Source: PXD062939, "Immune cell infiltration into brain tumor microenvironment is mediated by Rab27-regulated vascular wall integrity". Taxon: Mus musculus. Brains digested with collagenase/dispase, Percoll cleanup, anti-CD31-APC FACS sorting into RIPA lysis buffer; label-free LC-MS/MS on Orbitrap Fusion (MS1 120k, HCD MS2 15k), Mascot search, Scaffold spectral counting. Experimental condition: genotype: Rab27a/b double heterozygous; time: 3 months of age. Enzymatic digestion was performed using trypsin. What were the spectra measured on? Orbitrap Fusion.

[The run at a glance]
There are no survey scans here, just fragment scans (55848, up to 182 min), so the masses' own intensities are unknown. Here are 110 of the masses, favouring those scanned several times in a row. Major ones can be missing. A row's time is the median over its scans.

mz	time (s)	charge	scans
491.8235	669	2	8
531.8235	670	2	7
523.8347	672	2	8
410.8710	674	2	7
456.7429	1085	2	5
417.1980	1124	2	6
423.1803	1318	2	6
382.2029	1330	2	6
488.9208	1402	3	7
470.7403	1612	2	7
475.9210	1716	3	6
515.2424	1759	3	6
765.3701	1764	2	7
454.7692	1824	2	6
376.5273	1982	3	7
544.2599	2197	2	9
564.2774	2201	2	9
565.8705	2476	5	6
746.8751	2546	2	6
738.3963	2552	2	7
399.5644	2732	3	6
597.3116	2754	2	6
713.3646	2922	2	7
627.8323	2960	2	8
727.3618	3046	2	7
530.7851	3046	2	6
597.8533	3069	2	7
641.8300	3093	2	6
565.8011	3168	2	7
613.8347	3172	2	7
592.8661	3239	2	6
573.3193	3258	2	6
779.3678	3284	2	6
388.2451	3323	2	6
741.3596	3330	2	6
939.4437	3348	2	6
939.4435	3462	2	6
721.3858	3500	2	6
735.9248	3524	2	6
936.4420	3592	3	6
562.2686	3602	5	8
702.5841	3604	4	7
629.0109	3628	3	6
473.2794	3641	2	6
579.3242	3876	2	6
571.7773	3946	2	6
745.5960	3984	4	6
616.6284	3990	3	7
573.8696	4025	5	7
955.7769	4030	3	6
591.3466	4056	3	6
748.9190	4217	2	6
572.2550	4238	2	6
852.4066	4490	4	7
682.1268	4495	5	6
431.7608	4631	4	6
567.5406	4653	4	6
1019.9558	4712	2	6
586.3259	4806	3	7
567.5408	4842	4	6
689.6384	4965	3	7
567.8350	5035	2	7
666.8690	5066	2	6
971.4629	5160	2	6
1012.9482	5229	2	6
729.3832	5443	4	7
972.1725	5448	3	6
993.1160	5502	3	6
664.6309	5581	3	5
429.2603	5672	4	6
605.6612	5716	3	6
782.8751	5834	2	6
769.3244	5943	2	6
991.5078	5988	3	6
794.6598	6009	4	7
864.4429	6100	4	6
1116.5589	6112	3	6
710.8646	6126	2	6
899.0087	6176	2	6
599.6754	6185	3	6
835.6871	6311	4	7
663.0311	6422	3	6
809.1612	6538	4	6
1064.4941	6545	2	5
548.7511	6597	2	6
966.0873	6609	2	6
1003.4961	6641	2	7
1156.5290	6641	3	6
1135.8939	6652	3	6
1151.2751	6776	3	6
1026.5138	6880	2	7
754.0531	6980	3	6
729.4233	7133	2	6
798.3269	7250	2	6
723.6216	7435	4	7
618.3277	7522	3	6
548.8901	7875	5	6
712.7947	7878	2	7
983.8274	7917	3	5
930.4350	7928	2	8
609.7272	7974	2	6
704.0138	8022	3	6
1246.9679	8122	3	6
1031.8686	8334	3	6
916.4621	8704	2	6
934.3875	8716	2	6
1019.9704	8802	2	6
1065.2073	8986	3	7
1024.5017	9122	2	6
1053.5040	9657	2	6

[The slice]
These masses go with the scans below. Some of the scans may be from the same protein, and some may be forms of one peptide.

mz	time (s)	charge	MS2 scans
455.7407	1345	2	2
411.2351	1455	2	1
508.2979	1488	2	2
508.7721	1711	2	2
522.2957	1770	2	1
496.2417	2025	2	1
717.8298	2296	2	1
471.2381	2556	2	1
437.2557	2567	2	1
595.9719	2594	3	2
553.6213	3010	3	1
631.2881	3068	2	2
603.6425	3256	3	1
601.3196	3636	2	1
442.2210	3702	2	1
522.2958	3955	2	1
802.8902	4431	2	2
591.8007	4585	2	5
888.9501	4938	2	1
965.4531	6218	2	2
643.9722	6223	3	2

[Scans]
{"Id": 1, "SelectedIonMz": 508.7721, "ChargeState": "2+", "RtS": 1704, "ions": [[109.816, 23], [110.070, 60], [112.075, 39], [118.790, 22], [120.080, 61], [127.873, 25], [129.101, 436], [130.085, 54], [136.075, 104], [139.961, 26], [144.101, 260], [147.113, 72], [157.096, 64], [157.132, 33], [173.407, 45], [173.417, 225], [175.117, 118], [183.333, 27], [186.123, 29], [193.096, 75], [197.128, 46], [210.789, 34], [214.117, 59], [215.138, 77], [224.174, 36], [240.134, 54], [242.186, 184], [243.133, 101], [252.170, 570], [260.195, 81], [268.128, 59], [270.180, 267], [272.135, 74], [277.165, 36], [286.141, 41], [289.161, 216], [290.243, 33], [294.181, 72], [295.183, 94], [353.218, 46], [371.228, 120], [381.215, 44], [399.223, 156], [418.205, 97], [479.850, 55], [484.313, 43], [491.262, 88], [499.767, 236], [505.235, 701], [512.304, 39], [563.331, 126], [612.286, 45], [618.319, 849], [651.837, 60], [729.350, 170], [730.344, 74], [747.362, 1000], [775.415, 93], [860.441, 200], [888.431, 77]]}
Likeliest peptide: (fo)-KLELSENR
Match confidence: moderate
Competing matches: K(fo)LELSENR - very low
Positional isomers that this scan does not fully resolve.
Source protein: Acidic leucine-rich nuclear phosphoprotein 32 family member A (Anp32a, O35381) (or a close relative)
Peak assignments, assuming the first:
* 129.101 = a1
* 157.096 = b1
* 175.117 = y1
* 215.138 = internal-LE-28
* 242.186 = a2
* 243.133 = internal-LE
* 252.170 = b2-18
* 270.180 = b2
* 272.135 = y2-17
* 289.161 = y2
* 371.228 = a3
* 381.215 = b3-18
* 399.223 = b3
* 418.205 = y3
* 484.313 = a4
* 499.767 = p-18^2
* 505.235 = y4
* 512.304 = b4
* 618.319 = y5
* 729.350 = y6-18
* 747.362 = y6
* 860.441 = y7

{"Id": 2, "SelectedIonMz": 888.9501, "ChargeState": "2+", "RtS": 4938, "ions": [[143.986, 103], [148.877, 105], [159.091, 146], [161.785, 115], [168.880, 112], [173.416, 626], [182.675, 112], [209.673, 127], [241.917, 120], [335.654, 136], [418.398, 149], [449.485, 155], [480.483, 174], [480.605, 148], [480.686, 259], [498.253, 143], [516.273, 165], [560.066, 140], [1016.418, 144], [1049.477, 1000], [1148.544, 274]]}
Likeliest peptide: LSDVTLVPVSC[+58.0055]SELEK
Match confidence: low
Source protein: Putative hydrolase DDAH2 (Ddah2, Q99LD8), if the peptide is right
Peak assignments:
* 498.253 = b5-18
* 516.273 = b5
* 1049.477 = y9
* 1148.544 = y10

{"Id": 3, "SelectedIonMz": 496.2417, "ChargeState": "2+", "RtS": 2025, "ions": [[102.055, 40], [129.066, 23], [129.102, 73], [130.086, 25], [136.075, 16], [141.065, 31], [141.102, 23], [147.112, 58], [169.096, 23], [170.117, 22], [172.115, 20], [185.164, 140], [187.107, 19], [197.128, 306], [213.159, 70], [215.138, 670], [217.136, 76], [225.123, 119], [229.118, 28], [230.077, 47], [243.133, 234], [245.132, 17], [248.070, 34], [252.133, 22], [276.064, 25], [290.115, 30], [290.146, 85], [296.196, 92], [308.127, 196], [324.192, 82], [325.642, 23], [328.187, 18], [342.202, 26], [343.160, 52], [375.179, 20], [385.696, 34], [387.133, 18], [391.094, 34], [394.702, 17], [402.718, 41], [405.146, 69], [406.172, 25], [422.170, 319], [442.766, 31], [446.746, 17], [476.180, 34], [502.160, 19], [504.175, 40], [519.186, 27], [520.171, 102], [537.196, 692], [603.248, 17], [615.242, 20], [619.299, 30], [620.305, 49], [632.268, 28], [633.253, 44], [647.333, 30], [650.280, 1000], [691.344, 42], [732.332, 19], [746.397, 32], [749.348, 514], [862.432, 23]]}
Likeliest peptide: ELVLDNC[+58.0055]K
Match confidence: high
Source protein: Acidic leucine-rich nuclear phosphoprotein 32 family member A (Anp32a, O35381) (or a close relative)
Peak assignments:
* 102.055 = a1
* 129.102 = y1-18
* 130.086 = y1-17
* 147.112 = y1
* 185.164 = internal-LV-28
* 213.159 = internal-LV
* 215.138 = a2
* 225.123 = b2-18
* 229.118 = internal-LD
* 230.077 = internal-DN
* 243.133 = b2
* 248.070 = internal-NC[+58.0055]-28
* 276.064 = internal-NC[+58.0055]
* 290.115 = y2-18
* 308.127 = y2
* 324.192 = b3-18
* 325.642 = y5^2
* 328.187 = internal-VLD
* 342.202 = b3
* 343.160 = internal-LDN
* 375.179 = y6^2
* 391.094 = internal-DNC[+58.0055]
* 405.146 = y3-17
* 422.170 = y3
* 504.175 = internal-LDNC[+58.0055]
* 519.186 = y4-18
* 520.171 = y4-17
* 537.196 = y4
* 632.268 = y5-18
* 633.253 = y5-17
* 650.280 = y5
* 749.348 = y6
* 862.432 = y7

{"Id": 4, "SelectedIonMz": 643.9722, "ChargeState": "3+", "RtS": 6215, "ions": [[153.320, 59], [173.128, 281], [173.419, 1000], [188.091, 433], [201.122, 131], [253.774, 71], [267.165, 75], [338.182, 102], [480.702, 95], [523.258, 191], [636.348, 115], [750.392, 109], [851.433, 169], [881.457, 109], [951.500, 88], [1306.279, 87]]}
Likeliest peptide: SLDLFNC[+58.0055]EVTNLNAYR
Match confidence: high
Source protein: Acidic leucine-rich nuclear phosphoprotein 32 family member A (Anp32a, O35381)
Peak assignments:
* 173.128 = a2
* 201.122 = b2
* 338.182 = y2
* 523.258 = y4
* 636.348 = y5
* 750.392 = y6
* 851.433 = y7

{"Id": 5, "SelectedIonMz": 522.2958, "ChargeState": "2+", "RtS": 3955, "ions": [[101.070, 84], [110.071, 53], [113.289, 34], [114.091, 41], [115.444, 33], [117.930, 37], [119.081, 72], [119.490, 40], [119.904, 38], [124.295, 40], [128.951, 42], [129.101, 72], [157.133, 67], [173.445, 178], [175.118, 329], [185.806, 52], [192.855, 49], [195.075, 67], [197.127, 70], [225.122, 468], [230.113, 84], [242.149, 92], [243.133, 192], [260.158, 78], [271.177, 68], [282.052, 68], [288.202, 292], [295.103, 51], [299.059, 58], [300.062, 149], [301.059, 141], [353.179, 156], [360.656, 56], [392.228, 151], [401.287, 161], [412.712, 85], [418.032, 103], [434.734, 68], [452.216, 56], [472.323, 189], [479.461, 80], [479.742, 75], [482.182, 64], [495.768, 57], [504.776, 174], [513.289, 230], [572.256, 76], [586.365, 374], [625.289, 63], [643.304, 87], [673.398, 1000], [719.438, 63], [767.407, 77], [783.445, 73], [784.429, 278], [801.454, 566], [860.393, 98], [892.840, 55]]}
Likeliest peptide: (fo)-ITQSNAILR
Match confidence: moderate
Competing matches: IT(fo)QSNAILR - very low
Positional isomers that this scan does not fully resolve.
Source protein: Glutathione S-transferase Mu 1 (Gstm1, P10649) (or a close relative)
Peak assignments, assuming the first:
* 101.070 = Imm-Q
* 114.091 = a1
* 175.118 = y1
* 225.122 = b2-18
* 230.113 = internal-TQ
* 243.133 = b2
* 271.177 = y2-17
* 288.202 = y2
* 353.179 = b3-18
* 392.228 = y7-18^2
* 401.287 = y3
* 472.323 = y4
* 513.289 = p-18^2
* 586.365 = y5
* 625.289 = b6-18
* 643.304 = b6
* 673.398 = y6
* 783.445 = y7-18
* 784.429 = y7-17
* 801.454 = y7

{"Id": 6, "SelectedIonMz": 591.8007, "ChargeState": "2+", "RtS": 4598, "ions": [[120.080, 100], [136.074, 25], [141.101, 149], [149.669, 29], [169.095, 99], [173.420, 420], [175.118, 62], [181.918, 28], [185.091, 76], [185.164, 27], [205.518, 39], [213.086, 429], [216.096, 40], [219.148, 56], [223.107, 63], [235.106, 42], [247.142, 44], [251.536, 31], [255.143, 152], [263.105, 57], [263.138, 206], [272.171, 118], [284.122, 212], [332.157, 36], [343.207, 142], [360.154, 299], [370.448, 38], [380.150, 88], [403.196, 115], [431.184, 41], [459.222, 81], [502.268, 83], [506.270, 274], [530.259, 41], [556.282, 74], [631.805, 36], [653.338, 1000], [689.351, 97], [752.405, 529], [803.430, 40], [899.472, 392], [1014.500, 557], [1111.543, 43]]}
Likeliest peptide: APDFVFYAPR
Match confidence: very high
Source protein: Moesin (Msn, P26041) (or a close relative)
Peak assignments:
* 120.080 = Imm-F
* 136.074 = Imm-Y
* 141.101 = a2
* 169.095 = b2
* 175.118 = y1
* 185.091 = internal-PD-28
* 213.086 = internal-PD
* 219.148 = internal-FV-28
* 235.106 = internal-YA
* 247.142 = internal-FV
* 255.143 = y2-17
* 272.171 = y2
* 284.122 = b3
* 332.157 = internal-YAP
* 343.207 = y3
* 360.154 = internal-PDF
* 403.196 = a4
* 431.184 = b4
* 459.222 = internal-PDFV
* 506.270 = y4
* 530.259 = b5
* 556.282 = y9^2
* 653.338 = y5
* 752.405 = y6
* 899.472 = y7
* 1014.500 = y8
* 1111.543 = y9

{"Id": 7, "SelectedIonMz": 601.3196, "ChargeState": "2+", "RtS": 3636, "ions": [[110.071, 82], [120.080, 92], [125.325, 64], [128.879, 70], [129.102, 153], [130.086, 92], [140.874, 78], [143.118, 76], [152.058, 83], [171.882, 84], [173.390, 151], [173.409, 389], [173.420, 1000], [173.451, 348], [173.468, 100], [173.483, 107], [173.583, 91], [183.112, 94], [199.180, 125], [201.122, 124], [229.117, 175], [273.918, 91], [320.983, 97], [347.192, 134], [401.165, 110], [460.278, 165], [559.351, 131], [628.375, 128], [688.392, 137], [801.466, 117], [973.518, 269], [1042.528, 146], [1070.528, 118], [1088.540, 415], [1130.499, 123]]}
Likeliest peptide: IS(fo)GDLEVLAEK
Match confidence: high
Source protein: Acidic leucine-rich nuclear phosphoprotein 32 family member A (Anp32a, O35381) (or a close relative)
Peak assignments:
* 129.102 = y1-18
* 130.086 = y1-17
* 201.122 = a2
* 229.117 = b2
* 347.192 = y3
* 401.165 = b4
* 460.278 = y4
* 559.351 = y5
* 688.392 = y6
* 801.466 = y7
* 973.518 = y9
* 1070.528 = y10-18
* 1088.540 = y10

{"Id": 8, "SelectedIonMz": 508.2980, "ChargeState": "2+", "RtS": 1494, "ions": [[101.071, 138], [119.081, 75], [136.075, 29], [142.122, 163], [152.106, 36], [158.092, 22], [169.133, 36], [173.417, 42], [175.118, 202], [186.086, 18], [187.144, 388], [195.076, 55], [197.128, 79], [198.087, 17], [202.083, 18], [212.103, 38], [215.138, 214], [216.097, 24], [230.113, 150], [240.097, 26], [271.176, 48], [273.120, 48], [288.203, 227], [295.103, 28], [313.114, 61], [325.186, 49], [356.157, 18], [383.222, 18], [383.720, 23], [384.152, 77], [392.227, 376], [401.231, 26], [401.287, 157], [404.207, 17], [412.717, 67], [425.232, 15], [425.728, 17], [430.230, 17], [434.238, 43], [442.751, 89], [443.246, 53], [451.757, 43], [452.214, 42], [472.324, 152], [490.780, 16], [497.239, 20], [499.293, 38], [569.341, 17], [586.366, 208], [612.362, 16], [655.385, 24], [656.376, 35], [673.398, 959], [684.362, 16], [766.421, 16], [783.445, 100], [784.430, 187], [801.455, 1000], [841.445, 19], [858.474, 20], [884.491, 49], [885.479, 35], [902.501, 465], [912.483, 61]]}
Likeliest peptide: ITQSNAILR
Match confidence: very high
Source protein: Glutathione S-transferase Mu 1 (Gstm1, P10649) (or a close relative)
Peak assignments:
* 101.071 = Imm-Q
* 158.092 = y1-17
* 175.118 = y1
* 186.086 = internal-NA
* 187.144 = a2
* 197.128 = b2-18
* 198.087 = internal-QS-18
* 202.083 = internal-SN
* 212.103 = internal-TQ-18
* 215.138 = b2
* 216.097 = internal-QS
* 230.113 = internal-TQ
* 271.176 = y2-17
* 273.120 = internal-SNA
* 288.203 = y2
* 325.186 = b3-18
* 392.227 = y7-18^2
* 401.231 = y7^2
* 401.287 = y3
* 430.230 = b4
* 442.751 = y8-18^2
* 443.246 = y8-17^2
* 451.757 = y8^2
* 472.324 = y4
* 499.293 = p-18^2
* 569.341 = y5-17
* 586.366 = y5
* 655.385 = y6-18
* 656.376 = y6-17
* 673.398 = y6
* 783.445 = y7-18
* 784.430 = y7-17
* 801.455 = y7
* 884.491 = y8-18
* 885.479 = y8-17
* 902.501 = y8

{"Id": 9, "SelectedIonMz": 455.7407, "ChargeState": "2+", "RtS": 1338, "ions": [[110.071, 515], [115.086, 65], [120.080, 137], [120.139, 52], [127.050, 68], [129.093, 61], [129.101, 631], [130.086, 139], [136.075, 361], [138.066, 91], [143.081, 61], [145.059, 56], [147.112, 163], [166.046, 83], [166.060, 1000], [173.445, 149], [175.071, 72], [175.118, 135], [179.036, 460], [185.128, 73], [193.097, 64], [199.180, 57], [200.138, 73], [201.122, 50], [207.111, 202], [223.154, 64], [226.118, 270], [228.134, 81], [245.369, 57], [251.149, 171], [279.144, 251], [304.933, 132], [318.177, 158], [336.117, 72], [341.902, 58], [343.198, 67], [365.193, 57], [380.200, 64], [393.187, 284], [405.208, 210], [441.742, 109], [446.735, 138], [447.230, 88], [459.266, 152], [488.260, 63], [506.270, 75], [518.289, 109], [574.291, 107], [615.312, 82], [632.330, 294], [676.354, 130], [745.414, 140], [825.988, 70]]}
Likeliest peptide: (fo)-HLNLSGNK
Match confidence: high
Source protein: Acidic leucine-rich nuclear phosphoprotein 32 family member A (Anp32a, O35381) (or a close relative)
Peak assignments:
* 110.071 = Imm-H
* 127.050 = internal-SG-18
* 129.101 = y1-18
* 130.086 = y1-17
* 138.066 = a1
* 145.059 = internal-SG
* 147.112 = y1
* 166.060 = b1
* 200.138 = internal-LN-28
* 201.122 = internal-LS
* 228.134 = internal-LN
* 251.149 = a2
* 279.144 = b2
* 318.177 = y3
* 365.193 = a3
* 393.187 = b3
* 405.208 = y4
* 446.735 = p-18^2
* 447.230 = p-17^2
* 488.260 = b4-18
* 506.270 = b4
* 518.289 = y5
* 615.312 = y6-17
* 632.330 = y6
* 745.414 = y7

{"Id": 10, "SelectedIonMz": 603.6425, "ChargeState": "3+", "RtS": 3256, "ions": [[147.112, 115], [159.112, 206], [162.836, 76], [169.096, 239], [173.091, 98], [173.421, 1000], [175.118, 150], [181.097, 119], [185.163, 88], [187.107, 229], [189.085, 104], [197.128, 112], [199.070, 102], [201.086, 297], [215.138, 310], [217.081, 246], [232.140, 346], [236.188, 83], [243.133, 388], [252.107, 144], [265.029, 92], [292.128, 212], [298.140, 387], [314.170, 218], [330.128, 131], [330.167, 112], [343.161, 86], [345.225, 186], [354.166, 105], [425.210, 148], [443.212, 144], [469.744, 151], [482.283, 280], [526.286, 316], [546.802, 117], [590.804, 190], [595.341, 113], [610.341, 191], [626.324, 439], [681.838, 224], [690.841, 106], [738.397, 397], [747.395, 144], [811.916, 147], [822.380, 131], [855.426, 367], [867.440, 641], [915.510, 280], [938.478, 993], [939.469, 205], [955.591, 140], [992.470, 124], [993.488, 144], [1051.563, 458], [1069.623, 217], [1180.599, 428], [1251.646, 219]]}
Likeliest peptide: VSELEAELAEQQHLGR
Match confidence: very high
Source protein: Huntingtin-interacting protein 1 (Hip1, Q8VD75)
Peak assignments:
* 159.112 = a2
* 169.096 = b2-18
* 173.091 = internal-EA-28
* 175.118 = y1
* 187.107 = b2
* 189.085 = internal-SE-28
* 199.070 = internal-SE-18
* 201.086 = internal-EA
* 215.138 = internal-EL-28
* 217.081 = internal-SE
* 232.140 = y2
* 243.133 = internal-EL
* 298.140 = b3-18
* 314.170 = internal-LEA
* 330.128 = internal-EAE
* 330.167 = internal-SEL
* 345.225 = y3
* 443.212 = internal-ELEA
* 469.744 = y8^2
* 482.283 = y4
* 526.286 = y9^2
* 590.804 = y10^2
* 610.341 = y5
* 626.324 = y11^2
* 681.838 = y12-18^2
* 690.841 = y12^2
* 738.397 = y6
* 747.395 = y13^2
* 811.916 = y14^2
* 855.426 = y15^2
* 867.440 = y7
* 938.478 = y8
* 1051.563 = y9
* 1180.599 = y10
* 1251.646 = y11

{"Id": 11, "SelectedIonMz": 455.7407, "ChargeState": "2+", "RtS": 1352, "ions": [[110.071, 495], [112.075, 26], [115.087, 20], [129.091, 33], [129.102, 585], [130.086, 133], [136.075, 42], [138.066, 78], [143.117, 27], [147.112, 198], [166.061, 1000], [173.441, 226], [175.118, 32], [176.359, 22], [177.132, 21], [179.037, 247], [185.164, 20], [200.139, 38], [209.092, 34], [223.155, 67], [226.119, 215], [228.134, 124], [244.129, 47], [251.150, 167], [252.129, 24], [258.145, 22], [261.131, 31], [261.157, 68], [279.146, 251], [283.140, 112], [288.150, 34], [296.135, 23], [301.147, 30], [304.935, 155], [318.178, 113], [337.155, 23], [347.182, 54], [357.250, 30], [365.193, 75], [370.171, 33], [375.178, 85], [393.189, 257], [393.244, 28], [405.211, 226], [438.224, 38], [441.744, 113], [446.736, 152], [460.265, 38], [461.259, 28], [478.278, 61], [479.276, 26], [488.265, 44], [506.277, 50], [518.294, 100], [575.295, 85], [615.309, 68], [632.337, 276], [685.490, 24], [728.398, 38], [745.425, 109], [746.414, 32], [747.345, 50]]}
The same precursor as scan 9 and at about the same time. The peaks in common include scan 9's b3, b4, y1, y3, y4, y5, y6 and y7.
Likeliest peptide: (fo)-HLNLSGNK
Match confidence: high
Source protein: Acidic leucine-rich nuclear phosphoprotein 32 family member A (Anp32a, O35381) (or a close relative)
Peak assignments:
* 110.071 = Imm-H
* 129.102 = y1-18
* 130.086 = y1-17
* 138.066 = a1
* 147.112 = y1
* 166.061 = b1
* 200.139 = internal-LN-28
* 228.134 = internal-LN
* 244.129 = y2-17
* 251.150 = a2
* 258.145 = internal-LSG
* 261.131 = b2-18
* 261.157 = y2
* 279.146 = b2
* 288.150 = b5-18^2
* 301.147 = y3-17
* 318.178 = y3
* 365.193 = a3
* 375.178 = b3-18
* 393.189 = b3
* 405.211 = y4
* 446.736 = p-18^2
* 478.278 = a4
* 488.265 = b4-18
* 506.277 = b4
* 518.294 = y5
* 575.295 = b5-18
* 615.309 = y6-17
* 632.337 = y6
* 728.398 = y7-17
* 745.425 = y7
* 747.345 = b7-17

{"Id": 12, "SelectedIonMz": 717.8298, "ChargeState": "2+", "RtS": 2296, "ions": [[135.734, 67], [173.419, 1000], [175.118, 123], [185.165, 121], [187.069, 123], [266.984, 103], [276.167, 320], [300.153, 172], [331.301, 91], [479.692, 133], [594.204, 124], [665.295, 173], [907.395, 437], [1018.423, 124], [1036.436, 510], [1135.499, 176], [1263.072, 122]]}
Likeliest peptide: ADIVENQVM(ox)DT(fo)R
Match confidence: low
Source protein: Glutathione S-transferase Mu 1 (Gstm1, P10649), if the peptide is right
Peak assignments:
* 175.118 = y1
* 187.069 = b2
* 300.153 = b3
* 665.295 = y5
* 907.395 = y7
* 1018.423 = y8-18
* 1036.436 = y8
* 1135.499 = y9

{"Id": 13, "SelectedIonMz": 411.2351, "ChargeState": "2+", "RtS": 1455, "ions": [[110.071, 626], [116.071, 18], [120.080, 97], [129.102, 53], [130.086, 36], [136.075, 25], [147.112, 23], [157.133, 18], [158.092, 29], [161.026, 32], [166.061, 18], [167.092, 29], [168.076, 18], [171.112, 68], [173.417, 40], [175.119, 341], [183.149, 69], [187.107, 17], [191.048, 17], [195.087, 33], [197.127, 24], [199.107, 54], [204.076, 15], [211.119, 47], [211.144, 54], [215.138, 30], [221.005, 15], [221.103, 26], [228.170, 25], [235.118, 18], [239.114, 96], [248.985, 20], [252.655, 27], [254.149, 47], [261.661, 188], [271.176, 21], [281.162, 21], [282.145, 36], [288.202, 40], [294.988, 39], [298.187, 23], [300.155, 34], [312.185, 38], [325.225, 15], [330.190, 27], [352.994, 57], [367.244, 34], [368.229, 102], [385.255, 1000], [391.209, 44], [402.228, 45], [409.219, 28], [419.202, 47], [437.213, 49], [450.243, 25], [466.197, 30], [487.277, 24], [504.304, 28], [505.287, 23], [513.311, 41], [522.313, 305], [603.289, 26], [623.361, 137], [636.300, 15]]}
Likeliest peptide: (fo)-GLTHPIR
Match confidence: high
Source protein: Glutathione S-transferase Mu 1 (Gstm1, P10649)
Peak assignments:
* 110.071 = Imm-H
* 158.092 = y1-17
* 171.112 = a2
* 175.119 = y1
* 183.149 = internal-PI-28
* 197.127 = internal-LT-18
* 199.107 = b2
* 211.119 = internal-TH-28
* 211.144 = internal-PI
* 215.138 = internal-LT
* 221.103 = internal-TH-18
* 235.118 = internal-HP
* 239.114 = internal-TH
* 261.661 = y4^2
* 271.176 = y2-17
* 282.145 = b3-18
* 288.202 = y2
* 300.155 = b3
* 312.185 = y5^2
* 367.244 = y3-18
* 368.229 = y3-17
* 385.255 = y3
* 402.228 = p-18^2
* 409.219 = a4
* 419.202 = b4-18
* 437.213 = b4
* 504.304 = y4-18
* 505.287 = y4-17
* 522.313 = y4
* 623.361 = y5

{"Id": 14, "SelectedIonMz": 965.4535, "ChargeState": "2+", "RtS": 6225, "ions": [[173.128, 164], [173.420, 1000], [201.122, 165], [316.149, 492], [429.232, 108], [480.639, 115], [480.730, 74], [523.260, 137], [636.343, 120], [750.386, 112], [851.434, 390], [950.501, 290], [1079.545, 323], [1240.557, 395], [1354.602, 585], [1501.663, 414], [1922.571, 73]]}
Same neutral mass as scan 4, in a different charge state and at about the same time. Shared peaks include scan 4's b2, y4, y5, y6 and y7.
Likeliest peptide: SLDLFNC[+58.0055]EVTNLNAYR
Match confidence: high
Source protein: Acidic leucine-rich nuclear phosphoprotein 32 family member A (Anp32a, O35381)
Peak assignments:
* 173.128 = a2
* 201.122 = b2
* 316.149 = b3
* 429.232 = b4
* 523.260 = y4
* 636.343 = y5
* 750.386 = y6
* 851.434 = y7
* 950.501 = y8
* 1079.545 = y9
* 1240.557 = y10
* 1354.602 = y11
* 1501.663 = y12

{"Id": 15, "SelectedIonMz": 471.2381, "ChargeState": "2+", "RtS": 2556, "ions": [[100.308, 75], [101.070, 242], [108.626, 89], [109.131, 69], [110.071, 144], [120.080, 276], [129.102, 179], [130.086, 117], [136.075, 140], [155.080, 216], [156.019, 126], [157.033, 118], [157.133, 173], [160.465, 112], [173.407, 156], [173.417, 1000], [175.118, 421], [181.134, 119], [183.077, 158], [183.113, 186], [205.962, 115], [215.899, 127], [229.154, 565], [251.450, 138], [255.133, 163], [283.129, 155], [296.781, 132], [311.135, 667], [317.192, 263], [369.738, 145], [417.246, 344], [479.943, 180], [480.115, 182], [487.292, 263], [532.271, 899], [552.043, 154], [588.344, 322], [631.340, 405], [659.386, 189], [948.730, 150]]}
Likeliest peptide: (pyro)-QAQVDLER
Match confidence: very high
Source protein: Huntingtin-interacting protein 1 (Hip1, Q8VD75)
Peak assignments:
* 101.070 = Imm-Q
* 155.080 = a2
* 175.118 = y1
* 183.077 = b2
* 311.135 = b3
* 417.246 = y3
* 532.271 = y4
* 631.340 = y5

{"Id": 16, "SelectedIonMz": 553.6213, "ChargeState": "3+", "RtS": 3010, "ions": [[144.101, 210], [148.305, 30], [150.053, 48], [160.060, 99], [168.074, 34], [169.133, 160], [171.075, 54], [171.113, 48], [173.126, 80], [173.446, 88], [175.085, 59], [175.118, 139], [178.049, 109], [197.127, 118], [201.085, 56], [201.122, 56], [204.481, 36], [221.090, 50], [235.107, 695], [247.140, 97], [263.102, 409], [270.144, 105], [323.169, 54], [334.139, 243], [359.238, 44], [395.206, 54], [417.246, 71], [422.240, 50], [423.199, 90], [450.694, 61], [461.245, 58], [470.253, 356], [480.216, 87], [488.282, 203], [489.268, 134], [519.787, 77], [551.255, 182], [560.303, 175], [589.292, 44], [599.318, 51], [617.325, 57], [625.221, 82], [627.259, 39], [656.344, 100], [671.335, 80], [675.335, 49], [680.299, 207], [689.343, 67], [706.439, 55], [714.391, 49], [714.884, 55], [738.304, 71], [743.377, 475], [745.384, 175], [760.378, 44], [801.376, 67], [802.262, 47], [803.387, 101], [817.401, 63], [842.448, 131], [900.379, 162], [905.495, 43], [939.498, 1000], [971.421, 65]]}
Likeliest peptide: DFAVSTVPVSGSSHLR
Match confidence: very high
Source protein: Putative hydrolase DDAH2 (Ddah2, Q99LD8)
Peak assignments:
* 169.133 = internal-VP-28
* 171.113 = internal-AV
* 173.126 = internal-TV-28
* 175.118 = y1
* 197.127 = internal-VP
* 201.122 = internal-TV
* 235.107 = a2
* 263.102 = b2
* 334.139 = b3
* 461.245 = y9-18^2
* 470.253 = y9^2
* 519.787 = y10^2
* 599.318 = y5
* 656.344 = y6
* 743.377 = y7
* 817.401 = b8
* 842.448 = y8
* 939.498 = y9

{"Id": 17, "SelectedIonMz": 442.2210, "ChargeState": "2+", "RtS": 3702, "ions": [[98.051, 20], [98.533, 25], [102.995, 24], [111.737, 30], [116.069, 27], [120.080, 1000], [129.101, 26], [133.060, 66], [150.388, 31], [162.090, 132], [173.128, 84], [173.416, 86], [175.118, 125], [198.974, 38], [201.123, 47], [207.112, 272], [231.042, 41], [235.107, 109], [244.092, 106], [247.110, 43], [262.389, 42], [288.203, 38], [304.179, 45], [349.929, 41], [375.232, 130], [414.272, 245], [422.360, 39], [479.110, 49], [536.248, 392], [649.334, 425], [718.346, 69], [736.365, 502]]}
Likeliest peptide: FSLC[+58.0055]SIR
Match confidence: high
Source protein: Disintegrin and metalloproteinase domain-containing protein 10 (Adam10, O35598)
Peak assignments:
* 120.080 = Imm-F
* 173.128 = internal-SL-28
* 175.118 = y1
* 201.123 = internal-SL
* 207.112 = a2
* 235.107 = b2
* 288.203 = y2
* 375.232 = y3
* 536.248 = y4
* 649.334 = y5
* 718.346 = y6-18
* 736.365 = y6

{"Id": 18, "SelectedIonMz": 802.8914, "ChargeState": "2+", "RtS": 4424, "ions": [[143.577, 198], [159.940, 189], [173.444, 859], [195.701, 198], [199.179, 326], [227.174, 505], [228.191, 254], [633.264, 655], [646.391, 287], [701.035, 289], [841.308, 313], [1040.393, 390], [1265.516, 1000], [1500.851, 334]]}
Likeliest peptide: LLLPQQAGFGEC[+58.0055]DR
Match confidence: high
Source protein: Endonuclease domain-containing 1 protein (Endod1, Q8C522)
Peak assignments:
* 199.179 = a2
* 227.174 = b2
* 633.264 = y11^2
* 841.308 = y7
* 1040.393 = y9
* 1265.516 = y11

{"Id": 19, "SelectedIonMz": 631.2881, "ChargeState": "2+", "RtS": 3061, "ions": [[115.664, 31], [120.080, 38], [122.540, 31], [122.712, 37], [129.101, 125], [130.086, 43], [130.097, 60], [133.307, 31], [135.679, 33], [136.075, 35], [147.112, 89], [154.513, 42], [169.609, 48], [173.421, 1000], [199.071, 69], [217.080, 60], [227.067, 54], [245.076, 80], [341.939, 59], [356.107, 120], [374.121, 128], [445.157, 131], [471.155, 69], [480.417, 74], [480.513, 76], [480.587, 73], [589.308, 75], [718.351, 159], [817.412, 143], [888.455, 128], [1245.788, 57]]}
Likeliest peptide: (fo)-ESEAVEWQQK
Match confidence: moderate
Competing matches: ES(fo)EAVEWQQK - very low
Positional isomers that this scan does not fully resolve.
Source protein: Moesin (Msn, P26041)
Peak assignments, assuming the first:
* 129.101 = y1-18
* 130.086 = y1-17
* 147.112 = y1
* 217.080 = a2
* 227.067 = b2-18
* 245.076 = b2
* 356.107 = b3-18
* 374.121 = b3
* 445.157 = b4
* 589.308 = y4
* 718.351 = y5
* 817.412 = y6
* 888.455 = y7

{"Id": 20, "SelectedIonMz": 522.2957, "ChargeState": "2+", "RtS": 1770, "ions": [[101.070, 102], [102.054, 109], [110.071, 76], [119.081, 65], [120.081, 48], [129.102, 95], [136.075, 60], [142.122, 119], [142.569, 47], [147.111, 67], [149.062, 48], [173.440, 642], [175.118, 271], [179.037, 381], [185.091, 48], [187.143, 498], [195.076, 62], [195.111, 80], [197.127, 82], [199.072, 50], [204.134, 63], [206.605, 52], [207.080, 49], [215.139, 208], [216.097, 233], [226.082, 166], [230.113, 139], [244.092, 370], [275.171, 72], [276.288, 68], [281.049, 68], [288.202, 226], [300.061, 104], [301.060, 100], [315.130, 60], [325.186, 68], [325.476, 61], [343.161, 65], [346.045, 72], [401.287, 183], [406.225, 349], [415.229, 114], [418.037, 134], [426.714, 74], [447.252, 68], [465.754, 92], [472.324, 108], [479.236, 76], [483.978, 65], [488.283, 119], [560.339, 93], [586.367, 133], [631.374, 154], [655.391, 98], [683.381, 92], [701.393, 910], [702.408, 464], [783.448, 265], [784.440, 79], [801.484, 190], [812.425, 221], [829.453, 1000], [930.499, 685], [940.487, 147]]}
Against scan 8, the neutral mass is about 28.00 Da heavier. Shared peaks include scan 8's b2, y1, y2, y3, y4 and y5. Shifted by that mass, divided by the ion's charge: that scan's y6 to 701.393, y7 to 829.453, y7^2 to 415.229, y8 to 930.499, y8^2 to 465.754.
Likeliest peptide: ITQS(fo)NAILR
Match confidence: high
Source protein: Glutathione S-transferase Mu 1 (Gstm1, P10649) (or a close relative)
Peak assignments:
* 101.070 = Imm-Q
* 175.118 = y1
* 187.143 = a2
* 197.127 = b2-18
* 215.139 = b2
* 216.097 = internal-QS(fo)-28
* 226.082 = internal-QS(fo)-18
* 230.113 = internal-TQ
* 244.092 = internal-QS(fo)
* 288.202 = y2
* 325.186 = b3-18
* 401.287 = y3
* 406.225 = y7-18^2
* 415.229 = y7^2
* 465.754 = y8^2
* 472.324 = y4
* 586.367 = y5
* 683.381 = y6-18
* 701.393 = y6
* 812.425 = y7-17
* 829.453 = y7
* 930.499 = y8

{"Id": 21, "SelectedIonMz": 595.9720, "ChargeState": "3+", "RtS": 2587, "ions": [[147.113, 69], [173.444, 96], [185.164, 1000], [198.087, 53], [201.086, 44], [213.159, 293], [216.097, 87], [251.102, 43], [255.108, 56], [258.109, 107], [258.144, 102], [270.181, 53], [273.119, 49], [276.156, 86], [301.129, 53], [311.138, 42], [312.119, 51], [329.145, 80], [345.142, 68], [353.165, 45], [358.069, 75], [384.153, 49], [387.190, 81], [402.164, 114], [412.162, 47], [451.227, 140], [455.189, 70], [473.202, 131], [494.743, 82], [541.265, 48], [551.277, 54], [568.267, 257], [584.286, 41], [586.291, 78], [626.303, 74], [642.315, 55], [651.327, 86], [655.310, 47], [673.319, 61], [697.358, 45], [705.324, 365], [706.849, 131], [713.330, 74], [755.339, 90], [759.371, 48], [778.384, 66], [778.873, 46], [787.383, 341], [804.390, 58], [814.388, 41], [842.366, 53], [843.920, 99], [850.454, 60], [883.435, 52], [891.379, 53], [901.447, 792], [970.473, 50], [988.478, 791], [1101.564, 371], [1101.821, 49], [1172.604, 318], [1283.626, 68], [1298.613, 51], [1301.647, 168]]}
Likeliest peptide: VLGSQEALSPVHYEEK
Match confidence: very high
Source protein: Amine oxidase [flavin-containing] A (Maoa, Q64133)
Peak assignments:
* 147.113 = y1
* 185.164 = a2
* 198.087 = internal-SQ-18
* 201.086 = internal-EA
* 213.159 = b2
* 216.097 = internal-SQ
* 255.108 = internal-GSQ-18
* 258.109 = internal-QE
* 258.144 = y2-18
* 270.181 = b3
* 273.119 = internal-GSQ
* 276.156 = y2
* 301.129 = internal-HY
* 311.138 = internal-QEA-18
* 329.145 = internal-QEA
* 345.142 = internal-SQE
* 353.165 = y5^2
* 387.190 = y3-18
* 402.164 = internal-GSQE
* 451.227 = y7^2
* 494.743 = y8^2
* 551.277 = y9^2
* 568.267 = y4
* 642.315 = y11-18^2
* 651.327 = y11^2
* 705.324 = y5
* 706.849 = y12-17^2
* 755.339 = internal-PVHYEE
* 778.384 = y14-18^2
* 778.873 = y14-17^2
* 787.383 = y14^2
* 804.390 = y6
* 843.920 = y15^2
* 883.435 = y7-18
* 901.447 = y7
* 970.473 = y8-18
* 988.478 = y8
* 1101.564 = y9
* 1172.604 = y10
* 1283.626 = y11-18
* 1301.647 = y11

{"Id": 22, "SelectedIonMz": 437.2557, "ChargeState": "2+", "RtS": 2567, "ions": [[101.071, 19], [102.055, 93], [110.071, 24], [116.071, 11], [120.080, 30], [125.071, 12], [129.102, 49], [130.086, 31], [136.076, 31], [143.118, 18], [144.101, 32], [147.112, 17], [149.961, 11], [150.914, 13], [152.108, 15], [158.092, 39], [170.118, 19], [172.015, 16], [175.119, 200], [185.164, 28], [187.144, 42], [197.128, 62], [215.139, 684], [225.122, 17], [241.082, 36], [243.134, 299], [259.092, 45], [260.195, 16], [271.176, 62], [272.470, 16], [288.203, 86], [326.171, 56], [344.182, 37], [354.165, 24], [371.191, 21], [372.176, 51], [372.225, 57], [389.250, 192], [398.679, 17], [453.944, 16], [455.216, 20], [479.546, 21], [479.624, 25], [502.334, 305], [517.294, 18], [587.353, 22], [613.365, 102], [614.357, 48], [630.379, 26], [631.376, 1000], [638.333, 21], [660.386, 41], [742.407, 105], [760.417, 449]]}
Likeliest peptide: LEELTLR
Match confidence: very high
Source protein: Hypoxia up-regulated protein 1 (Hyou1, Q9JKR6)
Peak assignments:
* 102.055 = Imm-E
* 158.092 = y1-17
* 175.119 = y1
* 215.139 = a2
* 225.122 = b2-18
* 241.082 = internal-EE-18
* 243.134 = b2
* 259.092 = internal-EE
* 271.176 = y2-17
* 288.203 = y2
* 344.182 = a3
* 354.165 = b3-18
* 372.176 = b3
* 372.225 = y3-17
* 389.250 = y3
* 502.334 = y4
* 613.365 = y5-18
* 631.376 = y5
* 742.407 = y6-18
* 760.417 = y6

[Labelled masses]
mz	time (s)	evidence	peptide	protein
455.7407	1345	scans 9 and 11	(fo)-HLNLSGNK	Anp32a (or a close relative)
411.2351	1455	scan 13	(fo)-GLTHPIR	Gstm1
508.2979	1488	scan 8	ITQSNAILR	Gstm1 (or a close relative)
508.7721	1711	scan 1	(fo)-KLELSENR (site uncertain)	Anp32a (or a close relative)
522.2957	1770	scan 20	ITQS(fo)NAILR	Gstm1 (or a close relative)
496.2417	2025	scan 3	ELVLDNC[+58.0055]K	Anp32a (or a close relative)
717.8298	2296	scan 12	ADIVENQVM(ox)DT(fo)R (only a guess)	Gstm1, if the peptide is right
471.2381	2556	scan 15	(pyro)-QAQVDLER	Hip1
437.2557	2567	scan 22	LEELTLR	Hyou1
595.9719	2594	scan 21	VLGSQEALSPVHYEEK	Maoa
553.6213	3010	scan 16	DFAVSTVPVSGSSHLR	Ddah2
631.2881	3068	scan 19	(fo)-ESEAVEWQQK (site uncertain)	Msn
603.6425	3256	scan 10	VSELEAELAEQQHLGR	Hip1
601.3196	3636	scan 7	IS(fo)GDLEVLAEK	Anp32a (or a close relative)
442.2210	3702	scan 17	FSLC[+58.0055]SIR	Adam10
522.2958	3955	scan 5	(fo)-ITQSNAILR (site uncertain)	Gstm1 (or a close relative)
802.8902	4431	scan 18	LLLPQQAGFGEC[+58.0055]DR	Endod1
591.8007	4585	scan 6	APDFVFYAPR	Msn (or a close relative)
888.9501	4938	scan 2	LSDVTLVPVSC[+58.0055]SELEK (uncertain)	Ddah2, if the peptide is right
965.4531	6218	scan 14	SLDLFNC[+58.0055]EVTNLNAYR	Anp32a
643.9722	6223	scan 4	SLDLFNC[+58.0055]EVTNLNAYR	Anp32a

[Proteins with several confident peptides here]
- Scans 1, 3, 4, 7, 9, 11 and 14: 5 peptides of Acidic leucine-rich nuclear phosphoprotein 32 family member A (Anp32a, O35381). These scans cover residues 21-28, 68-86, 92-99 and 117-132 of its 247 residues. 4 of the peptides could also come from a close relative.
- Scans 5, 8, 13 and 20: 2 peptides of Glutathione S-transferase Mu 1 (Gstm1, P10649). These scans cover residues 12-18 and 70-78 of its 218 residues. 1 of the peptides could also come from a close relative. Scan 12 may belong here too.
- Scans 6 and 19: 2 peptides of Moesin (Msn, P26041). These scans cover residues 264-273 and 439-448 of its 577 residues. 1 of the peptides could also come from a close relative.
- Scans 10 and 15: 2 peptides of Huntingtin-interacting protein 1 (Hip1, Q8VD75). These scans cover residues 409-424 and 501-508 of its 1029 residues.